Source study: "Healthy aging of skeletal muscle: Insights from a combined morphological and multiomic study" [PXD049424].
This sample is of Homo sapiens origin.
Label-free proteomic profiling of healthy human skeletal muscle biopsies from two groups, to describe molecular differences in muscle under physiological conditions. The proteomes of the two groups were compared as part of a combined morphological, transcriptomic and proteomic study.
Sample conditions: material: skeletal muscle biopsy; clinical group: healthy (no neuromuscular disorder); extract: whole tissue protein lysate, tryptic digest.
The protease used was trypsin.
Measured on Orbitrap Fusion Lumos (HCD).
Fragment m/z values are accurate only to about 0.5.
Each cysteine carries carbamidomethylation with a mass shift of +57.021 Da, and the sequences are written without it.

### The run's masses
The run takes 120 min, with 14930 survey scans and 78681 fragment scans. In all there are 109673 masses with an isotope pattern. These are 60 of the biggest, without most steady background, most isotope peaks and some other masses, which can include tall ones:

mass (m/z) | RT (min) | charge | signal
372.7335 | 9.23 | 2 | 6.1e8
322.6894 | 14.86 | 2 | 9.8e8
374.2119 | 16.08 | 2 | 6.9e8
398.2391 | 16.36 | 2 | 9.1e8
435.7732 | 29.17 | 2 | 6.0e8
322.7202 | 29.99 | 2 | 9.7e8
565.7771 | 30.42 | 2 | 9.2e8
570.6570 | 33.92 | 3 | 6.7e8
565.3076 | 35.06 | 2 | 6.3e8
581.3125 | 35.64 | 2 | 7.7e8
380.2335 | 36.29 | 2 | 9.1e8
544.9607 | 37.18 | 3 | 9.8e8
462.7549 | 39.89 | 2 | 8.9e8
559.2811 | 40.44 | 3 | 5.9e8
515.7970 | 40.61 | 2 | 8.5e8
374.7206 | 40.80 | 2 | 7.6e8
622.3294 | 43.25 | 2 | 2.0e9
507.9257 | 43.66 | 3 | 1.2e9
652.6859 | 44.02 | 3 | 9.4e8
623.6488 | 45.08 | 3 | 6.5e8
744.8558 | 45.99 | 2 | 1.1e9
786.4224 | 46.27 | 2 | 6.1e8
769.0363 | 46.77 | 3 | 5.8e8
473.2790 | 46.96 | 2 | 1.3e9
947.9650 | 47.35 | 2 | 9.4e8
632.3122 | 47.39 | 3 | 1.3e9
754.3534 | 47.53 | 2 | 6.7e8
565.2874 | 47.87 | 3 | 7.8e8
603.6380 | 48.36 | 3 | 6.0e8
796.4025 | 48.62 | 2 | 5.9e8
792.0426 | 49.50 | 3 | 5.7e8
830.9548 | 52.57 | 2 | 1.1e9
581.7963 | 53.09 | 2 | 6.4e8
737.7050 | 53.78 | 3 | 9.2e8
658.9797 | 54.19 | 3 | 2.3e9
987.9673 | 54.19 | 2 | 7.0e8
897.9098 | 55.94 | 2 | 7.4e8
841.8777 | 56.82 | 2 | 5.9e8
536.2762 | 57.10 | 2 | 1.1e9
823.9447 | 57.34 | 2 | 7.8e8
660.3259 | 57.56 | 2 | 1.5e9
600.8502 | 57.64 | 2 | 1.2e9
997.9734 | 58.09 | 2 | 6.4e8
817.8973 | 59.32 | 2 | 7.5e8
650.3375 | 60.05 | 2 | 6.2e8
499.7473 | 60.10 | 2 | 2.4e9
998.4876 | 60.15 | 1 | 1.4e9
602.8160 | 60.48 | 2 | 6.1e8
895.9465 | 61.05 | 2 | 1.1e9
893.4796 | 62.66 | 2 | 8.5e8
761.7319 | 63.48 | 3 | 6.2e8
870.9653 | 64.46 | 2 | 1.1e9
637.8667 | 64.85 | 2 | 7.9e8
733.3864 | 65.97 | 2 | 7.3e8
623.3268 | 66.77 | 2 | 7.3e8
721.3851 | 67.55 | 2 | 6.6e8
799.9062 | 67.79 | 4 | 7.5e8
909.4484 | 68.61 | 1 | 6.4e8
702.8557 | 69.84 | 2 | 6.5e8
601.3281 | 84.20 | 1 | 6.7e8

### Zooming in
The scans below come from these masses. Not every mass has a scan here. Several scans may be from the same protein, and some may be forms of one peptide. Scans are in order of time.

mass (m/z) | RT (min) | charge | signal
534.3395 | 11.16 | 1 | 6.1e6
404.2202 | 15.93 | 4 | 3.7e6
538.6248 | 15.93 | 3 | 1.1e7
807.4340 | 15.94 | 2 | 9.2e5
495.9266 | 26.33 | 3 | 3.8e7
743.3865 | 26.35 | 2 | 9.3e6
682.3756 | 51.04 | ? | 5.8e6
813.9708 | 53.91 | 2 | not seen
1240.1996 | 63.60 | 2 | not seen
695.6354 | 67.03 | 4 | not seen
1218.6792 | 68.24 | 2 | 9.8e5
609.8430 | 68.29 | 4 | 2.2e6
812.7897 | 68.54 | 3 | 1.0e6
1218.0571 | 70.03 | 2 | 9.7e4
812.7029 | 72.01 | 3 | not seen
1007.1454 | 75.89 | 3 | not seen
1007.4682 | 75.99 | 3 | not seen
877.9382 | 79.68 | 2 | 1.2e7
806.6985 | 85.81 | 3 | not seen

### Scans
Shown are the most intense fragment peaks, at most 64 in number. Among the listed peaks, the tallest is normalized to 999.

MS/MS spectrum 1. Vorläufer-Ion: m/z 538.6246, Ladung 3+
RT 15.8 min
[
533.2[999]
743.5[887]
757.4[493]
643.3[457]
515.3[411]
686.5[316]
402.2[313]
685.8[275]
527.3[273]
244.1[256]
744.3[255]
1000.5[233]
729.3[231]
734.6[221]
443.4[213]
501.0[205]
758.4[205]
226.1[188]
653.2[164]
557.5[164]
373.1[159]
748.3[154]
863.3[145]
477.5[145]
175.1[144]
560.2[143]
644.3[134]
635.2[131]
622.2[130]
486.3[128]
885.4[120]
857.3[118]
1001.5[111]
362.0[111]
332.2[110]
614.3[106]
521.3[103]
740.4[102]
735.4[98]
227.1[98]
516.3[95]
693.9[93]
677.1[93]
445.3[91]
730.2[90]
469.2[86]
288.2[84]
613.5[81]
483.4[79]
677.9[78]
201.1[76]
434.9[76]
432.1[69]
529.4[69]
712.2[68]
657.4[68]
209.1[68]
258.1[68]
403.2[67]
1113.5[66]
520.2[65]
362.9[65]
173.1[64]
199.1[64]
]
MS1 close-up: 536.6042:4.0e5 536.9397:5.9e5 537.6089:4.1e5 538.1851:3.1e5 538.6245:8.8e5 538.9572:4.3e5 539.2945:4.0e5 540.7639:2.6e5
Peptide: KDGAEIDKNQINIR [0.99]
Protein: Myosin-binding protein C, slow-type (MYBPC1, Q00872)
Fragment annotation: 175.1 y(1); 288.2 y(2); 402.2 y(3); 515.3 y(4); 258.1 y(4)^2; 643.3 y(5); 757.4 y(6); 885.4 y(7); 443.4 y(7)^2; 1000.5 y(8); 1113.5 y(9); 557.5 y(9)^2; 622.2 y(10)^2; 657.4 y(11)^2; 685.8 y(12)^2; 743.5 y(13)^2; 244.1 b(2); 614.3 b(6); 729.3 b(7); 857.3 b(8); 486.3 b(9)^2; 740.4 y(6)-NH3; 226.1 b(2)-H2O; 712.2 b(7)-NH3; 501.0 y(8)^2 or b(5); 403.2 y(3)+i; 516.3 y(4)+i; 644.3 y(5)+i; 730.2 b(7)+i; 758.4 y(6)+i; 1001.5 y(8)+i

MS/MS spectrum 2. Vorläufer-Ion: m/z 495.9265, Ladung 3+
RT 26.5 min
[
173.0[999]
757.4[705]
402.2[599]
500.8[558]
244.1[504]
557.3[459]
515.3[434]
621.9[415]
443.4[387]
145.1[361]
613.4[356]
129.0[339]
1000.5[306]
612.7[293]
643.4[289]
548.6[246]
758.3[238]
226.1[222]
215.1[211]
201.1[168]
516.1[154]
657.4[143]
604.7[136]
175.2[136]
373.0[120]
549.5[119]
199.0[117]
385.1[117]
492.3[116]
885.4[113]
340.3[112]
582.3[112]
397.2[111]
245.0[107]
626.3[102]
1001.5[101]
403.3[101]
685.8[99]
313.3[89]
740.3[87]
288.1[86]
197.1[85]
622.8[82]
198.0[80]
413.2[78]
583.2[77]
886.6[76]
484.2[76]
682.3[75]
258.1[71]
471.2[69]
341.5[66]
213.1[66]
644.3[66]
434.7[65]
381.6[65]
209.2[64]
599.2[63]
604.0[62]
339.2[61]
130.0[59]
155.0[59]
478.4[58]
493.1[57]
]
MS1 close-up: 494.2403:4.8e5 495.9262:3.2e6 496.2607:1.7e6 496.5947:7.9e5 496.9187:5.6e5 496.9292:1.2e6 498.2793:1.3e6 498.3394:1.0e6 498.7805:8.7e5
Against scan 1, this peptide measures about 128.09 Da lighter. Recurring here: that scan's y(6), y(7), y(7)^2, y(8), y(9)^2, y(10)^2, y(11)^2 and y(12)^2.
Peptide: DGAEIDKNQINIR [0.99]
Protein: Myosin-binding protein C, slow-type (MYBPC1, Q00872)
Fragment annotation: 175.2 y(1); 288.1 y(2); 402.2 y(3); 515.3 y(4); 258.1 y(4)^2; 643.4 y(5); 757.4 y(6); 885.4 y(7); 443.4 y(7)^2; 1000.5 y(8); 500.8 y(8)^2; 557.3 y(9)^2; 621.9 y(10)^2; 657.4 y(11)^2; 685.8 y(12)^2; 173.0 b(2); 244.1 b(3); 373.0 b(4); 385.1 y(3)-NH3; 626.3 y(5)-NH3; 740.3 y(6)-NH3; 155.0 b(2)-H2O; 226.1 b(3)-H2O; 413.2 b(8)-H2O^2; 145.1 a(2); 403.3 y(3)+i; 516.1 y(4)+i; 644.3 y(5)+i; 758.3 y(6)+i; 886.6 y(7)+i; 1001.5 y(8)+i

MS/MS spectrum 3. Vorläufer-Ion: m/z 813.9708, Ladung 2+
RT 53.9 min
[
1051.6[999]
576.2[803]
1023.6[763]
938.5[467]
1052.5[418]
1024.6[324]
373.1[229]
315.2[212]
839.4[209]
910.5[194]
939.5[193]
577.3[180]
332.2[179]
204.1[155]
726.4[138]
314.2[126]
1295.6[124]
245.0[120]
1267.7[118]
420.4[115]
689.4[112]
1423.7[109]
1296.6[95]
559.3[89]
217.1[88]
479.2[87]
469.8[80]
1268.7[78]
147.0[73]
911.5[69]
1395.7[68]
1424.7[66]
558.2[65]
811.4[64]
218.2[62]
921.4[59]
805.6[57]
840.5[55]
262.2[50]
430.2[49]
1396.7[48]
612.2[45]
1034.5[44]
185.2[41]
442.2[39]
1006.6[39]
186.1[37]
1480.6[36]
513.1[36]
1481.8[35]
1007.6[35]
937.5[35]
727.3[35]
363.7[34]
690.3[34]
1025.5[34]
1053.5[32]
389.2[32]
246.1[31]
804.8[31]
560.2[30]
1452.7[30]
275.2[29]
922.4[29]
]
Peptide: RVGEAVNLVIPFQGK [0.99]
Protein: Myosin-binding protein C, slow-type (MYBPC1, Q00872)
Fragment annotation: 147.0 y(1); 204.1 y(2); 332.2 y(3); 479.2 y(4); 576.2 y(5); 689.4 y(6); 442.2 b(4); 612.2 b(6); 726.4 b(7); 839.4 b(8); 420.4 b(8)^2; 938.5 b(9); 469.8 b(9)^2; 1051.6 b(10); 1295.6 b(12); 1423.7 b(13); 1480.6 b(14); 314.2 y(3)-H2O; 315.2 y(3)-NH3; 558.2 y(5)-H2O; 559.3 y(5)-NH3; 921.4 b(9)-NH3; 1034.5 b(10)-NH3; 811.4 a(8); 910.5 a(9); 1023.6 a(10); 1267.7 a(12); 560.2 y(5)-NH3+i; 577.3 y(5)+i; 690.3 y(6)+i; 727.3 b(7)+i; 840.5 b(8)+i; 922.4 b(9)-NH3+i; 939.5 b(9)+i; 1052.5 b(10)+i; 1296.6 b(12)+i; 1424.7 b(13)+i; 1481.8 b(14)+i

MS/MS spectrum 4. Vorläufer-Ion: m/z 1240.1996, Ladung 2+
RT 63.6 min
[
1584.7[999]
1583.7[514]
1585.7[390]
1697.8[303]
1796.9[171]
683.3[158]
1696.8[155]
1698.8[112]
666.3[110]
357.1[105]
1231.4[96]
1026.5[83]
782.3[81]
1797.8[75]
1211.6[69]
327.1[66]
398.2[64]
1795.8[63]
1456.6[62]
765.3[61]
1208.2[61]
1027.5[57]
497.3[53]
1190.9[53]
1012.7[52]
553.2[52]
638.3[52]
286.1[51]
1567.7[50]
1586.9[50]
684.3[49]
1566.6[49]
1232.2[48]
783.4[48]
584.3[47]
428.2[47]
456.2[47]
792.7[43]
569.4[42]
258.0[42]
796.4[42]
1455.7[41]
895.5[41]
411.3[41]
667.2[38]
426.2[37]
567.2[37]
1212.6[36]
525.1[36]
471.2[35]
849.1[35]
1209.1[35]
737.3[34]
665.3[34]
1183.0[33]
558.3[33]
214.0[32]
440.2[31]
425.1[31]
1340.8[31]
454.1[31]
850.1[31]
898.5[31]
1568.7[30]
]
Peptide: VGEAVNLVIPFQGKPRPELTWK selected as M+1 [0.75]; alternatively VGEAVNLVIPFQ[+0.9840]GKPRPELTWK [0.10]
Either deamidation, or the instrument picked a heavier isotope.
Protein: Myosin-binding protein C, slow-type (MYBPC1, Q00872)
Fragment annotation under the best match: 1026.5 y(8); 1211.6 y(10); 1583.7 y(13); 1696.8 y(14); 849.1 y(14)^2; 1795.8 y(15); 898.5 y(15)^2; 286.1 b(3); 357.1 b(4); 456.2 b(5); 683.3 b(7); 782.3 b(8); 895.5 b(9); 553.2 b(6)-NH3; 665.3 b(7)-H2O; 666.3 b(7)-NH3; 765.3 b(8)-NH3; 258.0 a(3); 428.2 a(5); 1231.4 prec-NH3^2; 667.2 b(7)-NH3+i; 684.3 b(7)+i; 783.4 b(8)+i; 1027.5 y(8)+i; 1212.6 y(10)+i

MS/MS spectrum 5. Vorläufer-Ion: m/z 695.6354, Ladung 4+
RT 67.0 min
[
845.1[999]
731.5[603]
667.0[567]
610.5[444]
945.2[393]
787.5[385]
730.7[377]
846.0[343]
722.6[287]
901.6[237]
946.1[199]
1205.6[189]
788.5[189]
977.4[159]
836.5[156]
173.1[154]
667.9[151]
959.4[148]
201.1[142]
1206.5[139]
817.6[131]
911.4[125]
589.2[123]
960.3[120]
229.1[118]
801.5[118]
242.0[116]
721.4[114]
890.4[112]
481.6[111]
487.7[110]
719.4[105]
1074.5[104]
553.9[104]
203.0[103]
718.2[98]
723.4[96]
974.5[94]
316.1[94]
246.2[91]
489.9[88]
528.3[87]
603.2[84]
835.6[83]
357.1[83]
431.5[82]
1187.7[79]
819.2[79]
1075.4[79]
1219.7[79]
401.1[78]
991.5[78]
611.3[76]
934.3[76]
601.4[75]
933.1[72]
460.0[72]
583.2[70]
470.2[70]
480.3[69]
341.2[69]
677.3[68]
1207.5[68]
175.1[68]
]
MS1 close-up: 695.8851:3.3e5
Peptide: VDKFVETASIDIQIIDRPGPPQIVK selected as M+1 [0.75]; alternatively VDKFVETASIDIQ[+0.9840]IIDRPGPPQIVK [0.15]
Protein: Myosin-binding protein C, slow-type (MYBPC1, Q00872)
Fragment annotation under the best match: 246.2 y(2); 835.6 y(8); 991.5 y(9); 553.9 y(10)^2; 1219.7 y(11); 610.5 y(11)^2; 667.0 y(12)^2; 787.5 y(14)^2; 845.1 y(15)^2; 901.6 y(16)^2; 945.2 y(17)^2; 589.2 b(5); 718.2 b(6); 819.2 b(7); 890.4 b(8); 977.4 b(9); 1205.6 b(11); 603.2 b(11)^2; 229.1 y(2)-NH3; 470.2 y(4)-NH3; 721.4 y(7)-NH3; 974.5 y(9)-NH3; 959.4 b(9)-H2O; 1187.7 b(11)-H2O; 730.7 y(13)^2 or y(20)^3; 1206.5 b(11)+i

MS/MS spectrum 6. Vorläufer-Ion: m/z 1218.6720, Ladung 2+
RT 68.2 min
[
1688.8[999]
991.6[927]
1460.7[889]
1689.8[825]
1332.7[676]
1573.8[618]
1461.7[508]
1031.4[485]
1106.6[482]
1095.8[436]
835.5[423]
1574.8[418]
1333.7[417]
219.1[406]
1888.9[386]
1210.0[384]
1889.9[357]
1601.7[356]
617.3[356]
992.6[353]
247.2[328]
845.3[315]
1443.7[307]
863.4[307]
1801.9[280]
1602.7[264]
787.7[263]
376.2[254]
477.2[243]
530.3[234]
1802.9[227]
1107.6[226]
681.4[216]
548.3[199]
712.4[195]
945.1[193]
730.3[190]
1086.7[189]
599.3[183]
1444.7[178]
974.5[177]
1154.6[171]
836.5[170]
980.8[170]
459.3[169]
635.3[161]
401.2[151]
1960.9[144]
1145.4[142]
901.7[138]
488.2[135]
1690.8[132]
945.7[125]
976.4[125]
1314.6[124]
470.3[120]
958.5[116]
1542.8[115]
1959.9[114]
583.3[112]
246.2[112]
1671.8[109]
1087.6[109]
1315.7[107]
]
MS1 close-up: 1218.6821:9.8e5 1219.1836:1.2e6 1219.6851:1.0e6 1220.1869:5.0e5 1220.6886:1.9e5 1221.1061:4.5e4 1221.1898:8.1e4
Peptide: FVETASIDIQIIDRPGPPQIVK [0.99]
Protein: Myosin-binding protein C, slow-type (MYBPC1, Q00872)
Fragment annotation: 246.2 y(2); 681.4 y(6); 835.5 y(8); 991.6 y(9); 1106.6 y(10); 1332.7 y(12); 1460.7 y(13); 1573.8 y(14); 787.7 y(14)^2; 1688.8 y(15); 1801.9 y(16); 901.7 y(16)^2; 1888.9 y(17); 945.1 y(17)^2; 1959.9 y(18); 980.8 y(18)^2; 1031.4 y(19)^2; 1095.8 y(20)^2; 247.2 b(2); 376.2 b(3); 477.2 b(4); 548.3 b(5); 635.3 b(6); 863.4 b(8); 976.4 b(9); 1601.7 b(14); 470.3 y(4)-NH3; 974.5 y(9)-NH3; 1314.6 y(12)-H2O; 1671.8 y(15)-NH3; 459.3 b(4)-H2O; 530.3 b(5)-H2O; 617.3 b(6)-H2O; 730.3 b(7)-H2O; 958.5 b(9)-H2O; 219.1 a(2); 845.3 b(8)-H2O or y(15)^2; 1145.4 y(21)^2 or b(21)^2; 1210.0 prec-H2O^2; 836.5 y(8)+i; 992.6 y(9)+i; 1107.6 y(10)+i; 1315.7 y(12)-H2O+i; 1333.7 y(12)+i; 1461.7 y(13)+i; 1574.8 y(14)+i; 1602.7 b(14)+i; 1689.8 y(15)+i; 1802.9 y(16)+i; 1889.9 y(17)+i; 1960.9 y(18)+i

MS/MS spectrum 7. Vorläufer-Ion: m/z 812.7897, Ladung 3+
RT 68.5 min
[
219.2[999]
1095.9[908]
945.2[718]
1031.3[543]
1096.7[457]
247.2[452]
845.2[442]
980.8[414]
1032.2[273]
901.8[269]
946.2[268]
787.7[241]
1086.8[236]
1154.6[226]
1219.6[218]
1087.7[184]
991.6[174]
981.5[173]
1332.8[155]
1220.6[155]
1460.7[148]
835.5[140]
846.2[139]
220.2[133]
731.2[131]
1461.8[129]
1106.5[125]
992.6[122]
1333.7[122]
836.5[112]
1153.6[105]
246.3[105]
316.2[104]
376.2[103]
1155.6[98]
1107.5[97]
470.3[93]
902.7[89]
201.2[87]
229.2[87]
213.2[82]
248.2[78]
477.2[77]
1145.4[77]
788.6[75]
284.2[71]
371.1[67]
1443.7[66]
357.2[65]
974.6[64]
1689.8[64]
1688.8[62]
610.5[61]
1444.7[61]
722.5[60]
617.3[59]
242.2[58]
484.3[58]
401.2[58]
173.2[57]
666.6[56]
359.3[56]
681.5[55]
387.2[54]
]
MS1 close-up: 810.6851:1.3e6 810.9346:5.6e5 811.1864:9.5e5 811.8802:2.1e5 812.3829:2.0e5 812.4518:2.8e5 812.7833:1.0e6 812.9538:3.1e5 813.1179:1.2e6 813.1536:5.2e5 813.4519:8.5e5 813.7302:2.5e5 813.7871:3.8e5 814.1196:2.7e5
Same neutral mass as scan 6, at another charge and at about the same time. Shared peaks include that scan's y(12), y(13), y(14)^2, y(15), y(16)^2, y(17)^2, y(18)^2 and y(19)^2.
Peptide: FVETASIDIQIIDRPGPPQIVK [0.99]
Protein: Myosin-binding protein C, slow-type (MYBPC1, Q00872)
Fragment annotation: 246.3 y(2); 359.3 y(3); 681.5 y(6); 835.5 y(8); 991.6 y(9); 1106.5 y(10); 1219.6 y(11); 610.5 y(11)^2; 1332.8 y(12); 1460.7 y(13); 787.7 y(14)^2; 1688.8 y(15); 845.2 y(15)^2; 901.8 y(16)^2; 945.2 y(17)^2; 980.8 y(18)^2; 1031.3 y(19)^2; 247.2 b(2); 376.2 b(3); 477.2 b(4); 470.3 y(4)-NH3; 974.6 y(9)-NH3; 1443.7 y(13)-NH3; 617.3 b(6)-H2O; 219.2 a(2); 229.2 b(2)-H2O or y(2)-NH3; 1095.9 y(20)^2 or b(20)^2; 992.6 y(9)+i; 1107.5 y(10)+i; 1220.6 y(11)+i; 1333.7 y(12)+i; 1444.7 y(13)-NH3+i; 1461.8 y(13)+i; 1689.8 y(15)+i

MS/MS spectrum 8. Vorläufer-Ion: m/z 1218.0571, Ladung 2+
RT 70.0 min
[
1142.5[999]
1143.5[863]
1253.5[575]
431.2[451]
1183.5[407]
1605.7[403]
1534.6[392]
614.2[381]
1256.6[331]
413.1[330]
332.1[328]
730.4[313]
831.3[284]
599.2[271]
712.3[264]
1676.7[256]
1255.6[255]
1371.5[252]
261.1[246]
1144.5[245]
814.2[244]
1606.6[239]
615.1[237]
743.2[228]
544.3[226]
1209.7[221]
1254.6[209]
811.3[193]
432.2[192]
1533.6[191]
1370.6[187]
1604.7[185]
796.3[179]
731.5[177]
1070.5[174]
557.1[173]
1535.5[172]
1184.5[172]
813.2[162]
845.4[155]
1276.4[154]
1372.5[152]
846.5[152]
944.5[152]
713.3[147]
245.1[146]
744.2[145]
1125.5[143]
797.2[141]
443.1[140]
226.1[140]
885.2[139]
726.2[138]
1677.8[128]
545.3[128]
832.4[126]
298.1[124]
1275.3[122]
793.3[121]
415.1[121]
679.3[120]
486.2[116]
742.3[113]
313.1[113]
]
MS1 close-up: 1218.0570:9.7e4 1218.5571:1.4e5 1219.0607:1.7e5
Peptide: QSDENGEAAYDLPAEDWIVANK [0.99]
Protein: Myosin-binding protein C, slow-type (MYBPC1, Q00872)
Fragment annotation: 261.1 y(2); 332.1 y(3); 431.2 y(4); 544.3 y(5); 730.4 y(6); 845.4 y(7); 1142.5 y(10); 1255.6 y(11); 1370.6 y(12); 1533.6 y(13); 1604.7 y(14); 831.3 b(8); 413.1 y(4)-H2O; 712.3 y(6)-H2O; 1125.5 y(10)-NH3; 313.1 b(3)-H2O; 443.1 b(4)-NH3; 557.1 b(5)-NH3; 614.2 b(6)-NH3; 742.3 b(7)-H2O; 743.2 b(7)-NH3; 813.2 b(8)-H2O; 814.2 b(8)-NH3; 1276.4 b(12)-NH3; 713.3 y(6)-H2O+i; 731.5 y(6)+i; 832.4 b(8)+i; 1143.5 y(10)+i

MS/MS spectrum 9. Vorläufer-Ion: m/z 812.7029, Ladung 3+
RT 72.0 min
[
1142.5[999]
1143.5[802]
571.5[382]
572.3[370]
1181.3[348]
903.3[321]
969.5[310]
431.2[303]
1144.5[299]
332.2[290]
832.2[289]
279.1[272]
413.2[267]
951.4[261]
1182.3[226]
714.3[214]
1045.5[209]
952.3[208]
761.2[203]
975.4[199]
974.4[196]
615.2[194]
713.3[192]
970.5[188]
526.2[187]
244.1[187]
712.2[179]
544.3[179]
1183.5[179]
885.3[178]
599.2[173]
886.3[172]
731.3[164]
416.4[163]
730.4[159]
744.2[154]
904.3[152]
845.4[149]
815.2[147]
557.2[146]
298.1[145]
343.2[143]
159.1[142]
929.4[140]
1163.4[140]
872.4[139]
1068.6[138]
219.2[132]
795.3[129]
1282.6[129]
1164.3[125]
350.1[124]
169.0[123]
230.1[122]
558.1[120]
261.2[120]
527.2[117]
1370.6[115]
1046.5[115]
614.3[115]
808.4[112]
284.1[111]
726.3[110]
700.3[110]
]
Against scan 8, this peptide measures about 0.99 Da heavier. Shared peaks include that scan's y(2), y(3), y(4), y(5), y(6), y(7), y(10) and y(12).
Peptide: QSDEN[+0.9840]GEAAYDLPAEDWIVANK [0.98]
Protein: Myosin-binding protein C, slow-type (MYBPC1, Q00872)
Fragment annotation: 261.2 y(2); 332.2 y(3); 431.2 y(4); 544.3 y(5); 730.4 y(6); 845.4 y(7); 974.4 y(8); 1045.5 y(9); 1142.5 y(10); 1370.6 y(12); 761.2 b(7); 832.2 b(8); 903.3 b(9); 1181.3 b(11); 244.1 y(2)-NH3; 413.2 y(4)-H2O; 713.3 y(6)-NH3; 557.2 b(5)-H2O; 744.2 b(7)-NH3; 815.2 b(8)-NH3; 885.3 b(9)-H2O; 1163.4 b(11)-H2O; 159.1 immonium W; 904.3 b(9)+i; 1046.5 y(9)+i; 1143.5 y(10)+i; 1164.3 b(11)-H2O+i; 1182.3 b(11)+i

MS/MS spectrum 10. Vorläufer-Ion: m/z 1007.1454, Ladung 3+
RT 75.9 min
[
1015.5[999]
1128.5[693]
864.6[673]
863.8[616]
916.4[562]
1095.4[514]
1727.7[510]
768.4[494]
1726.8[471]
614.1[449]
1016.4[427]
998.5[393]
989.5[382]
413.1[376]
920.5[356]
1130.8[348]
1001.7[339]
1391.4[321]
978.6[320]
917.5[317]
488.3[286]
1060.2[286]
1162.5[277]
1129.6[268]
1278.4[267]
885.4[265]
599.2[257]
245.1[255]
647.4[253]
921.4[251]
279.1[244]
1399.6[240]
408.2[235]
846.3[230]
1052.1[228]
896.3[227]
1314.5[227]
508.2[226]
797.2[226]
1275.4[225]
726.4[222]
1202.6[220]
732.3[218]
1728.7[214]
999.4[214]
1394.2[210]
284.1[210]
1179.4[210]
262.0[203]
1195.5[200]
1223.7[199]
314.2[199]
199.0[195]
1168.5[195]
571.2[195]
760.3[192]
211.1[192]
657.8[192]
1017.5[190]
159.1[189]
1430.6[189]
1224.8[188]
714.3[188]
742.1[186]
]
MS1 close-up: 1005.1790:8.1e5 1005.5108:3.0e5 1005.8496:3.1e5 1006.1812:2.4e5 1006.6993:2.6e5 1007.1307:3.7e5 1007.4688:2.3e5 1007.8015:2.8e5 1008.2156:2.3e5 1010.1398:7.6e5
Against scan 8, this peptide measures about 584.31 Da heavier. Moved by the same mass: that scan's y(3) to 916.4 (y(8) here), y(4) to 1015.5 (y(9) here), y(5) to 1128.5 (y(10) here), y(10) to 1726.8 (y(15) here).
Peptide: QSDENGEAAYDLPAEDWIVANKDLIDK [0.90]
Protein: Myosin-binding protein C, slow-type (MYBPC1, Q00872)
Fragment annotation: 262.0 y(2); 488.3 y(4); 916.4 y(8); 1015.5 y(9); 508.2 y(9)^2; 1128.5 y(10); 657.8 y(11)^2; 1726.8 y(15); 863.8 y(15)^2; 920.5 y(16)^2; 1095.4 y(19)^2; 1130.8 y(20)^2; 1195.5 y(21)^2; 797.2 y(21)^3; 1223.7 y(22)^2; 760.3 b(7); 647.4 b(12)^2; 714.3 y(6)-NH3; 199.0 b(2)-NH3; 742.1 b(7)-H2O; 1275.4 b(12)-H2O; 614.1 y(16)^3 or b(6)-NH3; 159.1 immonium W; 917.5 y(8)+i; 1016.4 y(9)+i; 1129.6 y(10)+i; 1727.7 y(15)+i

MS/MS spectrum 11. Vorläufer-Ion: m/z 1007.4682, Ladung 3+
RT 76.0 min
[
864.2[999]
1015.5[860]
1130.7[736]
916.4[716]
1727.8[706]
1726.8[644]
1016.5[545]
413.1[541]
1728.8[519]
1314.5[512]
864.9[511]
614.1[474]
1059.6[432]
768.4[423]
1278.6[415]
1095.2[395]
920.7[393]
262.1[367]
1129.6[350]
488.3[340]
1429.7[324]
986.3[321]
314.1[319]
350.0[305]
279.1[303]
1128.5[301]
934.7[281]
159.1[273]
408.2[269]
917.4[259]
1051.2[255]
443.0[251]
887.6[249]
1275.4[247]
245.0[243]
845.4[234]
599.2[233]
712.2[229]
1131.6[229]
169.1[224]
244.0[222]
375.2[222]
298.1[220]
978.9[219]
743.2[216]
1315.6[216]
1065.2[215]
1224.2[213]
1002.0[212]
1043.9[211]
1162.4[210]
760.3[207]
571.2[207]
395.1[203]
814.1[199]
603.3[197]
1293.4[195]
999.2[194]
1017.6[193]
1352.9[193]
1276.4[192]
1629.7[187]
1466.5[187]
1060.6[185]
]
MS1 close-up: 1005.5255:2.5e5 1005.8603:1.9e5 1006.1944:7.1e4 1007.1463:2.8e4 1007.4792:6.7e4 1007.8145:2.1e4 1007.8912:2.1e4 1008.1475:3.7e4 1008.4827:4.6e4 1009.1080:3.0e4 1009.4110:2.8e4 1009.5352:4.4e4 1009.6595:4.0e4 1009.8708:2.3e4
Peptide: QSDENGEAAYDLPAEDWIVANKDLIDK selected as M+1 [0.80]; alternatively QSDEN[+0.9840]GEAAYDLPAEDWIVANKDLIDK [0.05]; alternatively other [0.15]
Either deamidation, or the instrument picked a heavier isotope.
Protein: Myosin-binding protein C, slow-type (MYBPC1, Q00872)
Fragment annotation under the best match: 262.1 y(2); 375.2 y(3); 488.3 y(4); 603.3 y(5); 845.4 y(7); 916.4 y(8); 1015.5 y(9); 1128.5 y(10); 1429.7 y(12); 1629.7 y(14); 1726.8 y(15); 864.2 y(15)^2; 920.7 y(16)^2; 1059.6 y(18)^2; 1095.2 y(19)^2; 1130.7 y(20)^2; 760.3 b(7); 1065.2 b(10); 1293.4 b(12); 244.0 y(2)-H2O; 443.0 b(4)-NH3; 743.2 b(7)-NH3; 1162.4 b(11)-H2O; 1275.4 b(12)-H2O; 245.0 y(2)-NH3 or y(4)^2; 614.1 y(16)^3 or b(6)-NH3; 159.1 immonium W; 917.4 y(8)+i; 1016.5 y(9)+i; 1727.8 y(15)+i

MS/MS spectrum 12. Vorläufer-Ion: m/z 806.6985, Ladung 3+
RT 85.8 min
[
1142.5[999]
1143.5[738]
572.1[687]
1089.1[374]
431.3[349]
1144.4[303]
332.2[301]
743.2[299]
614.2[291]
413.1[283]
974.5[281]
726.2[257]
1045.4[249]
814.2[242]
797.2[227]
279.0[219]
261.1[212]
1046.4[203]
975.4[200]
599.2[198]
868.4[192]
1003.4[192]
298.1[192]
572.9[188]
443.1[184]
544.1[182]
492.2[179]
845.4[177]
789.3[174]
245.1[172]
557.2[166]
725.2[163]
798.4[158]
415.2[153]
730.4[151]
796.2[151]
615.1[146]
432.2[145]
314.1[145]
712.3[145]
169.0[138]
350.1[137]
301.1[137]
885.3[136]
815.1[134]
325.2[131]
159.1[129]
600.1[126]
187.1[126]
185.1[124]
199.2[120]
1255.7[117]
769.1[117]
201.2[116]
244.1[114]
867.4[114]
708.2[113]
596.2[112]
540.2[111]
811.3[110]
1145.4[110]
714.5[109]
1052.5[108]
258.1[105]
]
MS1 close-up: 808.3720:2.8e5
Against scan 8, the neutral mass is about 17.03 Da lighter. Shared peaks include scan 8's y(2), y(3), y(4), y(6), y(7), y(10) and y(11). Shifted by that mass: scan 8's b(8) to 814.2.
Peptide: [-17.0265]-QSDENGEAAYDLPAEDWIVANK [0.99]
Protein: Myosin-binding protein C, slow-type (MYBPC1, Q00872)
Fragment annotation: 261.1 y(2); 332.2 y(3); 431.3 y(4); 730.4 y(6); 845.4 y(7); 974.5 y(8); 1045.4 y(9); 1142.5 y(10); 572.1 y(10)^2; 1255.7 y(11); 443.1 b(4); 557.2 b(5); 614.2 b(6); 743.2 b(7); 814.2 b(8); 885.3 b(9); 244.1 y(2)-NH3; 725.2 b(7)-H2O; 726.2 b(7)-NH3; 796.2 b(8)-H2O; 797.2 b(8)-NH3; 314.1 b(3) or y(3)-H2O; 159.1 immonium W; 615.1 b(6)+i; 815.1 b(8)+i; 975.4 y(8)+i; 1046.4 y(9)+i; 1143.5 y(10)+i

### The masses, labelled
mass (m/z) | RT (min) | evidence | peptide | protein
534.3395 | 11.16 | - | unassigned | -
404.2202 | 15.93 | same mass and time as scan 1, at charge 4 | KDGAEIDKNQINIR | MYBPC1
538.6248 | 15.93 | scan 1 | KDGAEIDKNQINIR | MYBPC1
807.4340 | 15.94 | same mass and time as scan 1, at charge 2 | KDGAEIDKNQINIR | MYBPC1
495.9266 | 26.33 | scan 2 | DGAEIDKNQINIR | MYBPC1
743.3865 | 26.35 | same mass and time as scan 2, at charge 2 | DGAEIDKNQINIR | MYBPC1
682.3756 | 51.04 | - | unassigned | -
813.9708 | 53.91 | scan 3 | RVGEAVNLVIPFQGK | MYBPC1
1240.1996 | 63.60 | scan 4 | VGEAVNLVIPFQGKPRPELTWK selected as M+1 (uncertain) | MYBPC1
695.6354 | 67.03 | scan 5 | VDKFVETASIDIQIIDRPGPPQIVK selected as M+1 (modification uncertain) | MYBPC1
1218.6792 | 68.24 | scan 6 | FVETASIDIQIIDRPGPPQIVK | MYBPC1
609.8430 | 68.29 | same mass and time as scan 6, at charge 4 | FVETASIDIQIIDRPGPPQIVK | MYBPC1
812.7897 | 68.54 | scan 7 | FVETASIDIQIIDRPGPPQIVK | MYBPC1
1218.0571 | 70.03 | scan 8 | QSDENGEAAYDLPAEDWIVANK | MYBPC1
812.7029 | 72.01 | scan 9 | QSDEN[+0.9840]GEAAYDLPAEDWIVANK | MYBPC1
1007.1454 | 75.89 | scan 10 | QSDENGEAAYDLPAEDWIVANKDLIDK | MYBPC1
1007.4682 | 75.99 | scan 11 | QSDENGEAAYDLPAEDWIVANKDLIDK selected as M+1 (uncertain) | MYBPC1
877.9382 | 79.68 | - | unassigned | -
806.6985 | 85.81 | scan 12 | [-17.0265]-QSDENGEAAYDLPAEDWIVANK | MYBPC1

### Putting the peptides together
- Scans 1, 2, 3, 4, 5, 6, 7, 8, 9, 10, 11 and 12: 8 peptides of Myosin-binding protein C, slow-type (MYBPC1, Q00872). These scans cover residues 766-792, 852-888 and 915-939 of its 1141 residues.